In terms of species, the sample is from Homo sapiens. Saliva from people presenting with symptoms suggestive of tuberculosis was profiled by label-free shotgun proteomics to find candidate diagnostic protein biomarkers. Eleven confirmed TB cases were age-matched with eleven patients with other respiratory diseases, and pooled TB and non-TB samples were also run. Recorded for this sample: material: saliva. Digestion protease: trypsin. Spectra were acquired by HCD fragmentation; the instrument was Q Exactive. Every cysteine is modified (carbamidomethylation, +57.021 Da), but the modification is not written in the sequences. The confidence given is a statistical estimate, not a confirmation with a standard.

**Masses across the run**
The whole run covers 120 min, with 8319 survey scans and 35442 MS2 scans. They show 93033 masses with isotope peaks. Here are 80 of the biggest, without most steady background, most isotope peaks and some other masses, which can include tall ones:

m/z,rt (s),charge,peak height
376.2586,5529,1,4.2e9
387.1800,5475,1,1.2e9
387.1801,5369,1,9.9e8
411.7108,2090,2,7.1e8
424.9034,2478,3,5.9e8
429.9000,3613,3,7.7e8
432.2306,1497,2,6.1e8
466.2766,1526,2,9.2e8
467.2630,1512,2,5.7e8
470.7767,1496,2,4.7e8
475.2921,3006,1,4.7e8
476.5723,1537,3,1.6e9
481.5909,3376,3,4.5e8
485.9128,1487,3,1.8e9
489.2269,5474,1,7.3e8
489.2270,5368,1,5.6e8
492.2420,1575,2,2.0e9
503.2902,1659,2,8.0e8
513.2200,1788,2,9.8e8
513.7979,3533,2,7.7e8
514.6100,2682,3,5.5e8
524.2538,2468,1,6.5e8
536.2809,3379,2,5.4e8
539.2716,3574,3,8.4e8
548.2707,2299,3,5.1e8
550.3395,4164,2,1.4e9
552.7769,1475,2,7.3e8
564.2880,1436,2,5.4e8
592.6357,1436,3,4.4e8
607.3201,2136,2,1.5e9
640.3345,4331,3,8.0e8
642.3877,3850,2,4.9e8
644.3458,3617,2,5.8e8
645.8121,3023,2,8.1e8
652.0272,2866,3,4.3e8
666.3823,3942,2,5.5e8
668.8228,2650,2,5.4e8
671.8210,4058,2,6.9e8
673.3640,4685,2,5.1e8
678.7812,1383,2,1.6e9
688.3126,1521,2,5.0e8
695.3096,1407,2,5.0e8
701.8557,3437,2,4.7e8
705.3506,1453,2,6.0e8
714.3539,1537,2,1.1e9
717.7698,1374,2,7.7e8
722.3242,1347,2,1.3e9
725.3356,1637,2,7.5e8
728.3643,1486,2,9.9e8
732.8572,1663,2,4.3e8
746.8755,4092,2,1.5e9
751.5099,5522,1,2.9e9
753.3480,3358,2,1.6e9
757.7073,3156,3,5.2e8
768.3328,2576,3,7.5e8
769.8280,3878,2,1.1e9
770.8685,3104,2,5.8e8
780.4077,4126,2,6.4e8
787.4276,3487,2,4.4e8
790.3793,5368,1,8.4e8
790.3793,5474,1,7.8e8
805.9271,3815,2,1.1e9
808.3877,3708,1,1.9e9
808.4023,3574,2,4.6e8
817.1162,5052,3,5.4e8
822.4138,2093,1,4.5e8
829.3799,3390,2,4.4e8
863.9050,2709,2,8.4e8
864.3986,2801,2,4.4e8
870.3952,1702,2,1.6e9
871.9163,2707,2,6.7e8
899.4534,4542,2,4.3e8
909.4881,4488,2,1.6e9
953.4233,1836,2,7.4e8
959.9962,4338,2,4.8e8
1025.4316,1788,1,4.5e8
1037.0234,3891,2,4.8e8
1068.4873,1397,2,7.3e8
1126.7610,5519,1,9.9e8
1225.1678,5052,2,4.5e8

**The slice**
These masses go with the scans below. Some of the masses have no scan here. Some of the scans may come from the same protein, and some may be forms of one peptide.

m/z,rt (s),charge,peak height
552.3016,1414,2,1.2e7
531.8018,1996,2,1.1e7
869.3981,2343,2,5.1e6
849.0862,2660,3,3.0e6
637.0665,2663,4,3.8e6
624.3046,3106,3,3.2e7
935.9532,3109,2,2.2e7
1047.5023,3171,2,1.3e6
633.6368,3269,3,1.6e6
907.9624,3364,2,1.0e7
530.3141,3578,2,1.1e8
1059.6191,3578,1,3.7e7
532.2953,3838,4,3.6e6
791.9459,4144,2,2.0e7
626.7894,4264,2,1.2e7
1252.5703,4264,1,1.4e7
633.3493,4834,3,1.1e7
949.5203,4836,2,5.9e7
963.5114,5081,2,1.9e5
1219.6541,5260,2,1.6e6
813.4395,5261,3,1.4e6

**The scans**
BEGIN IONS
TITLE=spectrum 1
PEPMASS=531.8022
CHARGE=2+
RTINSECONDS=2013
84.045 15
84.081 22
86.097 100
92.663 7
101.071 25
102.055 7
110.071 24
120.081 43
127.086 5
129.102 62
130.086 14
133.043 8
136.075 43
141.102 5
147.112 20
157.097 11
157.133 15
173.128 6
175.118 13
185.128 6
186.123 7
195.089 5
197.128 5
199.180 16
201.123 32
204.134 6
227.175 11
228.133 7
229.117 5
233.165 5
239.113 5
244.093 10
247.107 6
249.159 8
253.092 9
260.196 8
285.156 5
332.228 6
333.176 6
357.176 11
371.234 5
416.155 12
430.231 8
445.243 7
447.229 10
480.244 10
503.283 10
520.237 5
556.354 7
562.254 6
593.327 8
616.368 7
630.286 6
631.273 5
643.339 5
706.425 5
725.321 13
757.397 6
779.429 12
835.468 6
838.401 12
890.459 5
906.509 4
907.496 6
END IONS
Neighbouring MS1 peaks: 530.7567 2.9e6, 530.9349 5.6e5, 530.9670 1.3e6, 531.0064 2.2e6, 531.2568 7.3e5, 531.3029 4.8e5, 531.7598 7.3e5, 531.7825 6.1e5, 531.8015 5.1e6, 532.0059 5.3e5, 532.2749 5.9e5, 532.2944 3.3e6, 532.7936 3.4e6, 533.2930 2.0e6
Fragment ions: 147.112 y1 +K; 333.176 y3 +GE; 480.244 y4 +F; 593.327 y5 +L; 835.468 y7 +NK; 906.509 y8 +A; 157.097 b1 +(carb)-I; 228.133 b2 +A; 130.086 y1-NH3; 445.243 y8-NH3++; 129.102 a1; 84.045 Imm-E-H2O; 84.081 Imm-K-NH3; 86.097 Imm-L/I; 102.055 Imm-E; 120.081 Imm-F
Likeliest peptide: (carb)-IANKLFGEK, moderate, 70%
Source protein: Serpin B3 (SERPINB3, P29508) (or a close relative), if the peptide is right

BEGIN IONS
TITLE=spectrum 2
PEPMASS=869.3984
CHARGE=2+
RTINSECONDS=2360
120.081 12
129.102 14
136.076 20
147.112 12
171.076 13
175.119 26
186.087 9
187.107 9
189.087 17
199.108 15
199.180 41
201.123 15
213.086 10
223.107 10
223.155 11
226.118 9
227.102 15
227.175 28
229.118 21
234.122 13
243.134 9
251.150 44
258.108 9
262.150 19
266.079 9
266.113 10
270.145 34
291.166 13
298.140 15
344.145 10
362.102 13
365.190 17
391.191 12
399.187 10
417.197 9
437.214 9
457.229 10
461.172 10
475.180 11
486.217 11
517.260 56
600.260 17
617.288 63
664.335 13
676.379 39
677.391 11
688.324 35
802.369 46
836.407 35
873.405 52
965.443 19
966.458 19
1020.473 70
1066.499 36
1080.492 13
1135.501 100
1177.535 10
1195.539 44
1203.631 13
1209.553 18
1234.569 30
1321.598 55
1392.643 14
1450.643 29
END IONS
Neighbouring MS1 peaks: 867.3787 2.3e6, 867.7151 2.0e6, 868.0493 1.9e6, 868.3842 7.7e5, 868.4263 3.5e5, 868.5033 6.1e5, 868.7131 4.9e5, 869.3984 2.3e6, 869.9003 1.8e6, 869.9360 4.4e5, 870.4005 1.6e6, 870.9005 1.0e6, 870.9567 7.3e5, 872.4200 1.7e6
Fragment ions: 175.119 y1 +R; 262.150 y2 +S; 391.191 y3 +E; 617.288 y5 +PE; 688.324 y6 +A; 802.369 y7 +N; 873.405 y8 +A; 1020.473 y9 +F; 1135.501 y10 +D; 1234.569 y11 +V; 1321.598 y12 +S; 1450.643 y13 +E; 189.087 b2 +TS; 417.197 b4 +VE; 600.260 y5-NH3; 171.076 b2-H2O; 270.145 b3-H2O; 399.187 b4-H2O; 486.217 b5-H2O; 186.087 int(AN); 187.107 int(SV); 199.108 int(PE-CO); 201.123 int(VE-CO); 227.102 int(PE); 229.118 int(VE); 298.140 int(APE); 120.081 Imm-F
Likeliest peptide: TSVESVDFANAPEESR, very high, 99%
Source protein: Serpin B3 (SERPINB3, P29508)

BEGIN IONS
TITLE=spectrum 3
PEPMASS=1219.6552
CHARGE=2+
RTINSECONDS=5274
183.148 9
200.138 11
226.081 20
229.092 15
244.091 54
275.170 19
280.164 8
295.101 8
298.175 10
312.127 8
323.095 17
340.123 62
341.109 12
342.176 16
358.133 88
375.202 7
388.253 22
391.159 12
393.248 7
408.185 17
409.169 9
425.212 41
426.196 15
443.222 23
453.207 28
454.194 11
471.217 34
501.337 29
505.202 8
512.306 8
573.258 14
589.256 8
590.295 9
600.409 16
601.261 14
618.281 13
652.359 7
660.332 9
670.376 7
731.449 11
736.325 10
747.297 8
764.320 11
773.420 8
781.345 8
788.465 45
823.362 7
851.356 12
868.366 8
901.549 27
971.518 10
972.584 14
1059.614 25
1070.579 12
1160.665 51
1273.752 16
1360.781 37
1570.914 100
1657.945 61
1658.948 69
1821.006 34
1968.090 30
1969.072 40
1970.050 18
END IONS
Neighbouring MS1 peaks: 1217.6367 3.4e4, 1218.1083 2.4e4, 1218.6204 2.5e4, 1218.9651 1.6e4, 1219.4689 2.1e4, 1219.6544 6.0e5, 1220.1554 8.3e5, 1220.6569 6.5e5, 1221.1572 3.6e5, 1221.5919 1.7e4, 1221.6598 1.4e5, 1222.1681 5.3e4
Fragment ions: 275.170 y3 +GAK; 388.253 y4 +L; 501.337 y5 +L; 600.409 y6 +V; 731.449 y7 +M; 788.465 y8 +G; 901.549 y9 +L; 972.584 y10 +A; 1059.614 y11 +S; 1160.665 y12 +T; 1273.752 y13 +I; 1360.781 y14 +S; 1570.914 y16 +PI; 1657.945 y17 +S; 1821.006 y18 +Y; 1968.090 y19 +F; 244.091 b2 +EN; 358.133 b3 +N; 471.217 b4 +I; 618.281 b5 +F; 781.345 b6 +Y; 200.138 y2-H2O; 226.081 b2-H2O; 340.123 b3-H2O; 341.109 b3-NH3; 453.207 b4-H2O; 454.194 b4-NH3; 601.261 b5-NH3; 764.320 b6-NH3; 851.356 b7-NH3; 443.222 a4; 229.092 int(NN); 280.164 int(SPI-H2O); 298.175 int(SPI); 342.176 int(NNI); 375.202 int(NIF); 512.306 int(PISIT); 1658.948 y17 iso1
Likeliest peptide: ENNIFYSPISITSALGMVLLGAK, very high, 99%
Source protein: Serpin B3 (SERPINB3, P29508) (or a close relative)

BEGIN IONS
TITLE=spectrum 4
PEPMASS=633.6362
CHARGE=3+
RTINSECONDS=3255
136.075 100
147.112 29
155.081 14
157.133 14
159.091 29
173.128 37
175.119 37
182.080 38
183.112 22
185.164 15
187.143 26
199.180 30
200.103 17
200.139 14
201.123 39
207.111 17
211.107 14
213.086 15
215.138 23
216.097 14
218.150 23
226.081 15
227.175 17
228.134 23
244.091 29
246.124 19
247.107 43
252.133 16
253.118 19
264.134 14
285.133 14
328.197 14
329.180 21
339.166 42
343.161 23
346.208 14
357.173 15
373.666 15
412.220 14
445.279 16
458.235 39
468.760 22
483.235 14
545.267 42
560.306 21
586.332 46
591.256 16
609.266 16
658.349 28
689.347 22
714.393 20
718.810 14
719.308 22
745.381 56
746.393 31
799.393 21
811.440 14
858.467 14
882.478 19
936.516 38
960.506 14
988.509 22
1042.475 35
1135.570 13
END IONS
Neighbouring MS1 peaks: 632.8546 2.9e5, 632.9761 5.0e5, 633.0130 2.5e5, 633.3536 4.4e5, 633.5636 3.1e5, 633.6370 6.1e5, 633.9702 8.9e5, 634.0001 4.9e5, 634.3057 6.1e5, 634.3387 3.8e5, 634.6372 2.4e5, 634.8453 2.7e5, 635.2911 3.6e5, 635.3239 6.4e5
Fragment ions: 147.112 y1 +K; 218.150 y2 +A; 346.208 y3 +Q; 445.279 y4 +V; 560.306 y5 +D; 689.347 y6 +E; 988.509 y9 +AS(fo)L; 1135.570 y10 +F; 200.139 y2-H2O; 201.123 y2-NH3; 328.197 y3-H2O; 329.180 y3-NH3; 609.266 b5-H2O; 373.666 b6-H2O++; 718.810 b12-H2O++; 719.308 b12-NH3++; 264.134 a2; 343.161 int(DVQ); 136.075 Imm-Y
Likeliest peptide: QYTSFHFAS(fo)LEDVQAK, moderate, 70%; or (fo)-QYTSFHFASLEDVQAK, very low, 5%
The fragments leave the site open.
Source protein: Serpin B3 (SERPINB3, P29508), if the peptide is right

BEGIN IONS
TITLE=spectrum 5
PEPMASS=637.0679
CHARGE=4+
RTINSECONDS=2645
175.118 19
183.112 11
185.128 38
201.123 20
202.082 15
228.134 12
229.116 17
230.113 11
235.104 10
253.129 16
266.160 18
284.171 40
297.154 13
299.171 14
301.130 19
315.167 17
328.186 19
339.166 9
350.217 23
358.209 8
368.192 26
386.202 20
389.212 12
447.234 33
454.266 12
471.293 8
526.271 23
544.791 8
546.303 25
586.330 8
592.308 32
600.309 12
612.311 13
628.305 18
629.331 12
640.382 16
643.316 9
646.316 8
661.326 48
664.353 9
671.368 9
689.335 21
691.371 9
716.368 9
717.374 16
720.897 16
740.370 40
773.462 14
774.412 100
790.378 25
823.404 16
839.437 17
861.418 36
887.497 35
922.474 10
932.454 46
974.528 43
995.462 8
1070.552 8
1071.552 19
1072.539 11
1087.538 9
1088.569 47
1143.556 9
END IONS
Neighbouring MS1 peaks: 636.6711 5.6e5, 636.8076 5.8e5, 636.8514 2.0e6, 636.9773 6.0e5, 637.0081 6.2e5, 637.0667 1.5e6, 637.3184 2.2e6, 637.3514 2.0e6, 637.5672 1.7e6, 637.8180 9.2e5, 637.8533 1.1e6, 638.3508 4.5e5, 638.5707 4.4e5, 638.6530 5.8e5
Fragment ions: 175.118 y1 +R; 389.212 y3 +VD; 526.271 y4 +H; 689.335 y5 +Y; 790.378 y6 +T; 861.418 y7 +A; 932.454 y8 +A; 350.217 b3 +VLH; 612.311 b5 +FD; 740.370 b6 +Q; 839.437 b7 +V; 1143.556 y10-NH3; 922.474 b8-H2O
Likeliest peptide: VLHFDQVTENTTGK(carb)AATYHVDR, high, 90%
Source protein: Serpin B3 (SERPINB3, P29508)

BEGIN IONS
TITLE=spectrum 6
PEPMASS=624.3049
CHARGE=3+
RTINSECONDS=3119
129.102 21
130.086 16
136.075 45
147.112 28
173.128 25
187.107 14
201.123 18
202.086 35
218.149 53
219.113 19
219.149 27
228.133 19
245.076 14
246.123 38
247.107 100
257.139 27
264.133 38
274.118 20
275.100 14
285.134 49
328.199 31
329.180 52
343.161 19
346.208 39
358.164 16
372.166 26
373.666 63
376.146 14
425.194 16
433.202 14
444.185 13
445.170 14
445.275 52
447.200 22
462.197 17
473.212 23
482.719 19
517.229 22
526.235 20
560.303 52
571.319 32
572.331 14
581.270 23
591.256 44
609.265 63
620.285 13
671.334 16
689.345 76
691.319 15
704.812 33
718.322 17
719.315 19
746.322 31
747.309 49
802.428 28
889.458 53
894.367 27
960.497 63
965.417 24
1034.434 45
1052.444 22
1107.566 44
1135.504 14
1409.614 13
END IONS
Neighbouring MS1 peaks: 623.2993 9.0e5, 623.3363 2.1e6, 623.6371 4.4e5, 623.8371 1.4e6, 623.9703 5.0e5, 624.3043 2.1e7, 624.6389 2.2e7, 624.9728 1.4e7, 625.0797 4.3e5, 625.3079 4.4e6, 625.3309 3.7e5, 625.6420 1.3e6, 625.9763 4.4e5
Fragment ions: 147.112 y1 +K; 218.149 y2 +A; 346.208 y3 +Q; 445.275 y4 +V; 560.303 y5 +D; 689.345 y6 +E; 802.428 y7 +L; 889.458 y8 +S; 960.497 y9 +A; 1107.566 y10 +F; 129.102 y1-H2O; 130.086 y1-NH3; 201.123 y2-NH3; 328.199 y3-H2O; 329.180 y3-NH3; 671.334 y6-H2O; 274.118 b2-H2O; 275.100 b2-NH3; 376.146 b3-NH3; 462.197 b4-H2O; 609.265 b5-H2O; 746.322 b6-H2O; 747.309 b6-NH3; 373.666 b6-H2O++; 447.200 b7-H2O++; 965.417 b8-NH3; 482.719 b8-H2O++; 1052.444 b9-NH3; 526.235 b9-H2O++; 704.812 b12-H2O++; 264.133 a2; 219.113 int(FA); 228.133 int(VQ); 245.076 int(ED); 257.139 int(FH-CO); 285.134 int(FH); 343.161 int(DVQ); 372.166 int(SFH); 473.212 int(TSFH); 136.075 Imm-Y
Likeliest peptide: QYTSFHFASLEDVQAK, very high, 99%
Source protein: Serpin B3 (SERPINB3, P29508)

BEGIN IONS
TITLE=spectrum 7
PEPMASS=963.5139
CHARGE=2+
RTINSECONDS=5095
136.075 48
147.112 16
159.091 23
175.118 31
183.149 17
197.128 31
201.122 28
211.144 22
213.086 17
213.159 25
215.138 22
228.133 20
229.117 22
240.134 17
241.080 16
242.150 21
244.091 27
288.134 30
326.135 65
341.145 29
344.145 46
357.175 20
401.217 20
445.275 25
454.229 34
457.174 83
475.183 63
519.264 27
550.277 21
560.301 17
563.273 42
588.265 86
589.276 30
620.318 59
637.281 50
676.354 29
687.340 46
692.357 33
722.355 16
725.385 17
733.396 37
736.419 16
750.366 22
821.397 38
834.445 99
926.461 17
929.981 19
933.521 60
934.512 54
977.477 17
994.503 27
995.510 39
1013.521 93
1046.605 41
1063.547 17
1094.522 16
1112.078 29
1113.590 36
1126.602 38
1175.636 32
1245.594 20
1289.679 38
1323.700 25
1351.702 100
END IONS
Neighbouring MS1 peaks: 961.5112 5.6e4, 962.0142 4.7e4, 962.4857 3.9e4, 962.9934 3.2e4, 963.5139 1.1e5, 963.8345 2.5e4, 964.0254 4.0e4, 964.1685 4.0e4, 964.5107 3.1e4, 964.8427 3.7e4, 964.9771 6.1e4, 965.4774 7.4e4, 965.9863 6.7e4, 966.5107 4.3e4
Fragment ions: 147.112 y1 +K; 445.275 y4 +GLQ; 560.301 y5 +D; 1013.521 y9; 1126.602 y10 +L; 229.117 b2 +DL; 344.145 b3 +S(fo); 475.183 b4 +M; 588.265 b5 +I; 687.340 b6 +V; 995.510 y9-H2O; 326.135 b3-H2O; 457.174 b4-H2O; 201.122 a2; 341.145 int(PNE); 357.175 int(NEI); 454.229 int(LPNE)
Likeliest peptide: DLS(fo)MIVLLPNEIDGLQK, low, 55%; or (fo)-DLSMIVLLPNEIDGLQK, very low, 30%
The fragments leave the site open.
Source protein: Serpin B3 (SERPINB3, P29508) (or a close relative)

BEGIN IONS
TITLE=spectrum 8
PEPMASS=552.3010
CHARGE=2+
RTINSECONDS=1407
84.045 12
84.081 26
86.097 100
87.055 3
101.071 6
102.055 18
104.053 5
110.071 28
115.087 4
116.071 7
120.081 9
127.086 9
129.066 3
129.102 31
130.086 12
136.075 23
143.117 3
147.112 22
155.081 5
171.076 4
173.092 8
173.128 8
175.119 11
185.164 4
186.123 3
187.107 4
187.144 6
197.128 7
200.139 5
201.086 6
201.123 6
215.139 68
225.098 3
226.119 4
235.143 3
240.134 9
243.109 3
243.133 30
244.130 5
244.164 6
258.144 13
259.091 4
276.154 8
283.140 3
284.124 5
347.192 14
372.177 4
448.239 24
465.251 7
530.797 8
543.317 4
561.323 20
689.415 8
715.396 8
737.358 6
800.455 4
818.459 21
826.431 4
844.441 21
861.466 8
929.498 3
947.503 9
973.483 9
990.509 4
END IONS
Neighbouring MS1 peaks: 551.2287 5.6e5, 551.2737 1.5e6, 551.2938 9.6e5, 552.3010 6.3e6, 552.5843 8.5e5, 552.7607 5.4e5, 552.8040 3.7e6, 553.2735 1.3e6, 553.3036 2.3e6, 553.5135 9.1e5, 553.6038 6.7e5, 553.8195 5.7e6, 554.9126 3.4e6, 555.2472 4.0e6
Fragment ions: 147.112 y1 +K; 276.154 y2 +E; 347.192 y3 +A; 448.239 y4 +T; 561.323 y5 +L; 861.466 y7 +EK(carb); 990.509 y8 +E; 243.133 b2 +LE; 372.177 b3 +E; 129.102 y1-H2O; 130.086 y1-NH3; 258.144 y2-H2O; 543.317 y5-H2O; 715.396 y6-NH3; 844.441 y7-NH3; 973.483 y8-NH3; 215.139 a2; 155.081 int(TA-H2O); 173.092 int(TA); 201.086 int(AE); 259.091 int(EE); 84.045 Imm-E-H2O; 84.081 Imm-K-NH3; 86.097 Imm-L/I; 102.055 Imm-E
Likeliest peptide: LEEK(carb)LTAEK, low, 60%; or (carb)-LEEKLTAEK, very low, 30%
The fragments leave the site open.
Source protein: Serpin B3 (SERPINB3, P29508) (or a close relative)

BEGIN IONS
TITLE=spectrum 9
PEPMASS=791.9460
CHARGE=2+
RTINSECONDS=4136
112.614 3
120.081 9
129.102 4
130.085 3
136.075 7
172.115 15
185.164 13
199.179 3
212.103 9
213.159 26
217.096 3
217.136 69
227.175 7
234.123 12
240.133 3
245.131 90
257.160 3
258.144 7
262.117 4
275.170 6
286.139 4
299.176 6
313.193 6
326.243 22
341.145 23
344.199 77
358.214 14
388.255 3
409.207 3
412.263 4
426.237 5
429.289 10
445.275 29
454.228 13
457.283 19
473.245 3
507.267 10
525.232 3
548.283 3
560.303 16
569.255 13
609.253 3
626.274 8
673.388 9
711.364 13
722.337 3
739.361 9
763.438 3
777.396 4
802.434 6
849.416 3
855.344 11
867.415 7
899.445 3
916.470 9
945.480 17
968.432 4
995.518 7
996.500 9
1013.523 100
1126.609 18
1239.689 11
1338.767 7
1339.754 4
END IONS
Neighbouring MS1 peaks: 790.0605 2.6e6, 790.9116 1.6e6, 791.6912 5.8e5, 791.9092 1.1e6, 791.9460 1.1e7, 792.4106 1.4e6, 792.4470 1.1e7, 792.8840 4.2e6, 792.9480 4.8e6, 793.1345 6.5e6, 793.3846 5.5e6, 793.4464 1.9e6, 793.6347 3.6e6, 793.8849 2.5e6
Fragment ions: 275.170 y2 +QK; 388.255 y3 +L; 445.275 y4 +G; 560.303 y5 +D; 673.388 y6 +I; 802.434 y7 +E; 916.470 y8 +N; 1013.523 y9 +P; 507.267 y9++; 1126.609 y10 +L; 1239.689 y11 +L; 1338.767 y12 +V; 245.131 b2 +MI; 344.199 b3 +V; 457.283 b4 +L; 129.102 y1-H2O; 130.085 y1-NH3; 257.160 y2-H2O; 258.144 y2-NH3; 899.445 y8-NH3; 995.518 y9-H2O; 996.500 y9-NH3; 217.136 a2; 429.289 a4; 185.164 int(IV-CO); 199.179 int(LL-CO); 212.103 int(PN); 213.159 int(IV); 227.175 int(LL); 286.139 int(IDG); 326.243 int(IVL); 341.145 int(PNE); 454.228 int(LPNE); 569.255 int(PNEID); 626.274 int(PNEIDG)
Likeliest peptide: MIVLLPNEIDGLQK, very high, 99%
Source protein: Serpin B3 (SERPINB3, P29508) (or a close relative)

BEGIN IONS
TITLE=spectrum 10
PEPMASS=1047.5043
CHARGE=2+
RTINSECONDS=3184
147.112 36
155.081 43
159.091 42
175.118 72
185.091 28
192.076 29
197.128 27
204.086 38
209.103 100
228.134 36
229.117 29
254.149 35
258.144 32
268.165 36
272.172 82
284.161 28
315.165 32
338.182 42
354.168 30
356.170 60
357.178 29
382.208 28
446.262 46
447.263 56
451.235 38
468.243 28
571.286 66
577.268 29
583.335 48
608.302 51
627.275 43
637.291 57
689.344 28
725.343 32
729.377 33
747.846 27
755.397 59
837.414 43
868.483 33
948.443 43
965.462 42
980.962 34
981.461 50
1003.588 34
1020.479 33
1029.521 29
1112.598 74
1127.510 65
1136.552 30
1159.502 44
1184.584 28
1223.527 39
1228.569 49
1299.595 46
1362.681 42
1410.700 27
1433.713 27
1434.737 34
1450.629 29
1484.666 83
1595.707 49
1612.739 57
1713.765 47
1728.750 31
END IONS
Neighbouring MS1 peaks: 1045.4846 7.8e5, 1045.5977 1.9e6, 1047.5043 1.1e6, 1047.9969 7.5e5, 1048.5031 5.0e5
Fragment ions: 175.118 y1 +R; 338.182 y2 +Y; 637.291 y5 +PSD; 155.081 b2 +GP; 268.165 b3 +L
Likeliest peptide: GPLVKYSSDYFQAPSDYR selected as M+1, low, 45%
Source protein: Galectin-3-binding protein (LGALS3BP, Q08380), if the peptide is right

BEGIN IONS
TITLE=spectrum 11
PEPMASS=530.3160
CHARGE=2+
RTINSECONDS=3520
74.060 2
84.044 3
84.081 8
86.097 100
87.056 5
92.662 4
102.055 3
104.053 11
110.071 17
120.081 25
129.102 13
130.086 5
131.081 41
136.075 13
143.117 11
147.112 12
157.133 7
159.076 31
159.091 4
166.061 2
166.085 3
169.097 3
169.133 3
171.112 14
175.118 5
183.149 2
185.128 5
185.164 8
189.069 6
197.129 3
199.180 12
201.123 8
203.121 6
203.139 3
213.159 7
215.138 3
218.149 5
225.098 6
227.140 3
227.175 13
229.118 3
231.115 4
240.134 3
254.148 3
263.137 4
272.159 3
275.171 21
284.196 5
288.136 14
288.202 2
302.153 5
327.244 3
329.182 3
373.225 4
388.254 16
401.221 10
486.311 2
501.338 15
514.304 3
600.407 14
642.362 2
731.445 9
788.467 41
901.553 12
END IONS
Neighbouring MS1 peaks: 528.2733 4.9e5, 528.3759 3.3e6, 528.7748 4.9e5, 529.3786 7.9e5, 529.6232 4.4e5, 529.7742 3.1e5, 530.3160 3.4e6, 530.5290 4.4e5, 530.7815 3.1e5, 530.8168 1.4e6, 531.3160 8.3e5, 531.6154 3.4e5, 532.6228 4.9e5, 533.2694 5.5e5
Relative to scan 3, this peptide measures about 1378.68 Da lighter. The peaks in common include scan 3's y3, y4, y5, y6, y7, y8 and y9.
Fragment ions: 147.112 y1 +K; 218.149 y2 +A; 275.171 y3 +G; 388.254 y4 +L; 501.338 y5 +L; 600.407 y6 +V; 731.445 y7 +M; 788.467 y8 +G; 901.553 y9 +L; 159.076 b2 +SA; 272.159 b3 +L; 329.182 b4 +G; 129.102 y1-H2O; 130.086 y1-NH3; 201.123 y2-NH3; 254.148 b3-H2O; 131.081 a2; 143.117 int(LG-CO); 157.133 int(AL-CO); 171.112 int(LG); 185.128 int(AL); 185.164 int(VL-CO); 189.069 int(GM); 199.180 int(LL-CO); 203.121 int(MV-CO); 213.159 int(VL); 227.175 int(LL); 231.115 int(MV); 284.196 int(LLG); 288.136 int(GMV); 302.153 int(LGM); 401.221 int(LGMV); 84.081 Imm-K-NH3; 86.097 Imm-L/I; 104.053 Imm-M
Likeliest peptide: SALGMVLLGAK, very high, 99%
Source protein: Serpin B3 (SERPINB3, P29508) (or a close relative)

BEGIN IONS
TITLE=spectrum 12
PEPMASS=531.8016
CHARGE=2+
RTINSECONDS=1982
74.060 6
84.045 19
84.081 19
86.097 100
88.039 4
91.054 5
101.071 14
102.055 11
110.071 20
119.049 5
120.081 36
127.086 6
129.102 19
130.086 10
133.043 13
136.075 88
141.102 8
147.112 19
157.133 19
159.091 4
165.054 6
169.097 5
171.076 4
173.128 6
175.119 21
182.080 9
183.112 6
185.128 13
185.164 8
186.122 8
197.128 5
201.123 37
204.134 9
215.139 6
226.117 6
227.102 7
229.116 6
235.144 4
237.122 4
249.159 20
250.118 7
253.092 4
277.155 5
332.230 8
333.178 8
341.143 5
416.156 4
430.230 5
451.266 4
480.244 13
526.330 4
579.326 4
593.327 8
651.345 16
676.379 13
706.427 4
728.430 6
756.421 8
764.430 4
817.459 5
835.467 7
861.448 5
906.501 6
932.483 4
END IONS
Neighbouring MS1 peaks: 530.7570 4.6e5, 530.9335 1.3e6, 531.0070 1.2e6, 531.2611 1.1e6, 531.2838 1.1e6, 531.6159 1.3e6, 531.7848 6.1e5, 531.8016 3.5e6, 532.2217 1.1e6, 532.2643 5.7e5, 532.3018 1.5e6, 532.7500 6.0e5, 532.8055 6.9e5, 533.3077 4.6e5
Fragment ions: 147.112 y1 +K; 333.178 y3 +GE; 480.244 y4 +F; 593.327 y5 +L; 764.430 y6 +K(carb); 185.128 b2 +IA; 129.102 y1-H2O; 130.086 y1-NH3; 861.448 y7-NH3; 932.483 y8-NH3; 157.133 a2; 84.045 Imm-E-H2O; 84.081 Imm-K-NH3; 86.097 Imm-L/I; 102.055 Imm-E; 120.081 Imm-F
Likeliest peptide: IANK(carb)LFGEK, moderate, 75%
Source protein: Serpin B3 (SERPINB3, P29508) (or a close relative), if the peptide is right

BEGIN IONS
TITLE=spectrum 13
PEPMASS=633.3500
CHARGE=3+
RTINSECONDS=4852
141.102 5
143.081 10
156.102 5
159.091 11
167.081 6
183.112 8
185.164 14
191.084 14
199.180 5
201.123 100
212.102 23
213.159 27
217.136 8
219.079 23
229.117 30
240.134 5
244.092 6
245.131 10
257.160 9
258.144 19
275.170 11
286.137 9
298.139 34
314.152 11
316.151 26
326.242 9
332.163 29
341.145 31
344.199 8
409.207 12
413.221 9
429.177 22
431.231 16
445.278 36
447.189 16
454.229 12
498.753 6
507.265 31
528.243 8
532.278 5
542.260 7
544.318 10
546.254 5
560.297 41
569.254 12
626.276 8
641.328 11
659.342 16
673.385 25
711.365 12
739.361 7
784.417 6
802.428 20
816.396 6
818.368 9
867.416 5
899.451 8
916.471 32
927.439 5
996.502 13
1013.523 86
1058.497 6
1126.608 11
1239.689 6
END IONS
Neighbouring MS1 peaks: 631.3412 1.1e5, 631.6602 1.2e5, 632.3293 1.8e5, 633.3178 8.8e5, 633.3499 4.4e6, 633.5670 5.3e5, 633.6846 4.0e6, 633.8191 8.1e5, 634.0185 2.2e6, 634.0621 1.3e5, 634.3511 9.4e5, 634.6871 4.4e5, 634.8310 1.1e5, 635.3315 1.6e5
Relative to scan 9, this peptide measures about 315.15 Da heavier. Recurring here: that scan's y5, y6, y7, y8, y9, y9++, y10 and y11. Shifted by that mass: scan 9's b3 to 659.342 (b6 here).
Fragment ions: 275.170 y2 +QK; 445.278 y4 +GL; 560.297 y5 +D; 673.385 y6 +I; 802.428 y7 +E; 916.471 y8 +N; 1013.523 y9 +P; 507.265 y9++; 1126.608 y10 +L; 1239.689 y11 +L; 229.117 b2 +DL; 316.151 b3 +S; 447.189 b4 +M; 659.342 b6 +IV; 257.160 y2-H2O; 258.144 y2-NH3; 784.417 y7-H2O; 899.451 y8-NH3; 996.502 y9-NH3; 498.753 y9-NH3++; 298.139 b3-H2O; 429.177 b4-H2O; 542.260 b5-H2O; 641.328 b6-H2O; 201.123 a2; 185.164 int(IV-CO); 191.084 int(SM-CO); 212.102 int(PN); 213.159 int(IV); 217.136 int(MI-CO); 219.079 int(SM); 244.092 int(NE); 245.131 int(MI); 286.137 int(IDG); 314.152 int(LSM-H2O); 326.242 int(IVL); 332.163 int(LSM); 341.145 int(PNE); 344.199 int(MIV); 431.231 int(SMIV); 454.229 int(LPNE); 569.254 int(PNEID); 626.276 int(PNEIDG)
Likeliest peptide: DLSMIVLLPNEIDGLQK, very high, 99%
Source protein: Serpin B3 (SERPINB3, P29508) (or a close relative)

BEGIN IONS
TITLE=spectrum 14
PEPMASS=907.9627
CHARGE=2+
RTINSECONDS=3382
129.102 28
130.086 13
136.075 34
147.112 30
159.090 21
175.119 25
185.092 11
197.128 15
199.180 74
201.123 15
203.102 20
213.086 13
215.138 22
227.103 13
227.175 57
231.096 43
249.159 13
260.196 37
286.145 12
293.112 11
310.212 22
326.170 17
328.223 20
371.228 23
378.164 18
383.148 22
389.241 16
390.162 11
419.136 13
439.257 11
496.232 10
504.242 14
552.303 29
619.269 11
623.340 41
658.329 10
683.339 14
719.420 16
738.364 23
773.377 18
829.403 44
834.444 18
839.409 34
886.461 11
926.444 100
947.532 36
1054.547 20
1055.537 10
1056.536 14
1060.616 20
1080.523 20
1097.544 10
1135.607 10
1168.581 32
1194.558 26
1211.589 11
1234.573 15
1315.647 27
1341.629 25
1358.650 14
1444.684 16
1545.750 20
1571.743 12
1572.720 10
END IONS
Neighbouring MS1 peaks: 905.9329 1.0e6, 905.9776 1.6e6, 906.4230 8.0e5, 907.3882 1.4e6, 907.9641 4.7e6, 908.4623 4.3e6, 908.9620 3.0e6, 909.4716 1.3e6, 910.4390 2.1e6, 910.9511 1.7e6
Fragment ions: no assignments
Likeliest peptide: unknown

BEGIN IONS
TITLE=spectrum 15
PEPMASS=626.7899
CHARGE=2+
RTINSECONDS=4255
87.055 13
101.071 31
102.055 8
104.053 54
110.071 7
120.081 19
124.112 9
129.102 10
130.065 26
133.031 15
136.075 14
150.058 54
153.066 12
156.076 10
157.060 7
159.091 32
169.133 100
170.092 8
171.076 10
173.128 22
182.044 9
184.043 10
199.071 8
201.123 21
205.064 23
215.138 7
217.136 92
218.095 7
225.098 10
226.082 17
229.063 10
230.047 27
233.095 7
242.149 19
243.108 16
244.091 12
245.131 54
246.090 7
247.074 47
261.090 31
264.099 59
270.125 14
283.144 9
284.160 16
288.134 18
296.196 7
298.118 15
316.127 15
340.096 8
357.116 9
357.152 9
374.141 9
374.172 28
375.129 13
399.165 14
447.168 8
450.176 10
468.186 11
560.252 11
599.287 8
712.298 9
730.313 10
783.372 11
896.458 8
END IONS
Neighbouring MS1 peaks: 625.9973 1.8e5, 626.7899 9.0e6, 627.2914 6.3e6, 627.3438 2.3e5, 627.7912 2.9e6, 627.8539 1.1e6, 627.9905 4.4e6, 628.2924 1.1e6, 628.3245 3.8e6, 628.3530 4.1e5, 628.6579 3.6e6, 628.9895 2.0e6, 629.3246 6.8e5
Fragment ions: 150.058 y1 +M; 264.099 y2 +N; 245.131 b2 +LM; 374.172 b3 +E; 560.252 b4 +W; 246.090 y2-H2O; 247.074 y2-NH3; 375.129 y3-NH3; 730.313 b6-H2O; 217.136 a2; 447.168 int(MEW); 87.055 Imm-N; 101.071 Imm-Q; 102.055 Imm-E; 104.053 Imm-M; 159.091 Imm-W
Likeliest peptide: LMEWTSLQNM, very high, 99%
Source protein: Serpin B3 (SERPINB3, P29508) (or a close relative)

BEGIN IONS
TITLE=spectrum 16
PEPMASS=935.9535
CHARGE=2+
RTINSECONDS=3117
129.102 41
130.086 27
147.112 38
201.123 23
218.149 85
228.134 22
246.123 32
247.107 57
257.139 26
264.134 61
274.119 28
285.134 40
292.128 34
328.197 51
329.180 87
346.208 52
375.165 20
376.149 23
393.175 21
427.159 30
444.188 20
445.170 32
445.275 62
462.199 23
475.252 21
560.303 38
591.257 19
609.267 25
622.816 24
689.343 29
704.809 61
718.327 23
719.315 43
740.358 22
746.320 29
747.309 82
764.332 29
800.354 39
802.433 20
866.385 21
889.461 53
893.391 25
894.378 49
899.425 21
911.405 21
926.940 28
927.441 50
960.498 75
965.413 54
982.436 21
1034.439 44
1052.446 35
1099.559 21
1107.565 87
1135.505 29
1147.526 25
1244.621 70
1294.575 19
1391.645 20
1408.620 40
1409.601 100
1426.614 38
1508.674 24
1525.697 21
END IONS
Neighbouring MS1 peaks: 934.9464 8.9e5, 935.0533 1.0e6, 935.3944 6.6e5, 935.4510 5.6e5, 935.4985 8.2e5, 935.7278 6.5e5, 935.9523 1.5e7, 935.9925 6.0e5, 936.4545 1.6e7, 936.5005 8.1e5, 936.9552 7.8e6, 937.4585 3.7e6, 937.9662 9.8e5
Same neutral mass as scan 6, in a different charge state and at about the same time. Recurring here: scan 6's y3, y4, y5, y6, y7, y8, y9 and y10.
Fragment ions: 147.112 y1 +K; 218.149 y2 +A; 346.208 y3 +Q; 445.275 y4 +V; 560.303 y5 +D; 689.343 y6 +E; 802.433 y7 +L; 889.461 y8 +S; 960.498 y9 +A; 1107.565 y10 +F; 1244.621 y11 +H; 622.816 y11++; 292.128 b2 +QY; 393.175 b3 +T; 764.332 b6 +SFH; 911.405 b7 +F; 982.436 b8 +A; 1426.614 b12; 1525.697 b13 +V; 129.102 y1-H2O; 130.086 y1-NH3; 201.123 y2-NH3; 328.197 y3-H2O; 329.180 y3-NH3; 274.119 b2-H2O; 375.165 b3-H2O; 376.149 b3-NH3; 462.199 b4-H2O; 609.267 b5-H2O; 746.320 b6-H2O; 747.309 b6-NH3; 893.391 b7-H2O; 894.378 b7-NH3; 965.413 b8-NH3; 1052.446 b9-NH3; 1294.575 b11-NH3; 1408.620 b12-H2O; 1409.601 b12-NH3; 704.809 b12-H2O++; 1508.674 b13-NH3; 264.134 a2; 926.940 prec-H2O++; 927.441 prec-NH3++; 228.134 int(VQ); 257.139 int(FH-CO); 285.134 int(FH)
Likeliest peptide: QYTSFHFASLEDVQAK, very high, 99%
Source protein: Serpin B3 (SERPINB3, P29508)

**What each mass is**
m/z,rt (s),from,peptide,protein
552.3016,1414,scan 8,LEEK(carb)LTAEK (site uncertain),SERPINB3 (or a close relative)
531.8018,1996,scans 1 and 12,IANK(carb)LFGEK (uncertain),"SERPINB3 (or a close relative), if the peptide is right"
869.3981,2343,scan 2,TSVESVDFANAPEESR,SERPINB3
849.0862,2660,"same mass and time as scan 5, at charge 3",VLHFDQVTENTTGK(carb)AATYHVDR,SERPINB3
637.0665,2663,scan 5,VLHFDQVTENTTGK(carb)AATYHVDR,SERPINB3
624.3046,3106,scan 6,QYTSFHFASLEDVQAK,SERPINB3
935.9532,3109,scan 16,QYTSFHFASLEDVQAK,SERPINB3
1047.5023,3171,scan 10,GPLVKYSSDYFQAPSDYR selected as M+1 (only a guess),"LGALS3BP, if the peptide is right"
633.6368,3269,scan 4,QYTSFHFAS(fo)LEDVQAK (uncertain),"SERPINB3, if the peptide is right"
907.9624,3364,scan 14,unknown,-
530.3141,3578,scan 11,SALGMVLLGAK,SERPINB3 (or a close relative)
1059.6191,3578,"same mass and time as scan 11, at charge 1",SALGMVLLGAK,SERPINB3 (or a close relative)
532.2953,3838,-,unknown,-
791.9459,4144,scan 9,MIVLLPNEIDGLQK,SERPINB3 (or a close relative)
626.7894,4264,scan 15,LMEWTSLQNM,SERPINB3 (or a close relative)
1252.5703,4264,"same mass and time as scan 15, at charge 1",LMEWTSLQNM,SERPINB3 (or a close relative)
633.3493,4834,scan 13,DLSMIVLLPNEIDGLQK,SERPINB3 (or a close relative)
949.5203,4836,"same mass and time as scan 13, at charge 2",DLSMIVLLPNEIDGLQK,SERPINB3 (or a close relative)
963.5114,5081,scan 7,DLS(fo)MIVLLPNEIDGLQK (site uncertain),SERPINB3 (or a close relative)
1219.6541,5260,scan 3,ENNIFYSPISITSALGMVLLGAK,SERPINB3 (or a close relative)
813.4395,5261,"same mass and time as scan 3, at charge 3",ENNIFYSPISITSALGMVLLGAK,SERPINB3 (or a close relative)

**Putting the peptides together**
- Scans 2, 3, 5, 6, 7, 8, 9, 11, 13, 15 and 16: 9 peptides of Serpin B3 (SERPINB3, P29508). These scans cover residues 24-46, 56-77, 129-144, 215-230 and 240-275 of its 390 residues. 6 of the peptides could also come from a close relative. Scans 1, 4 and 12 may belong here too.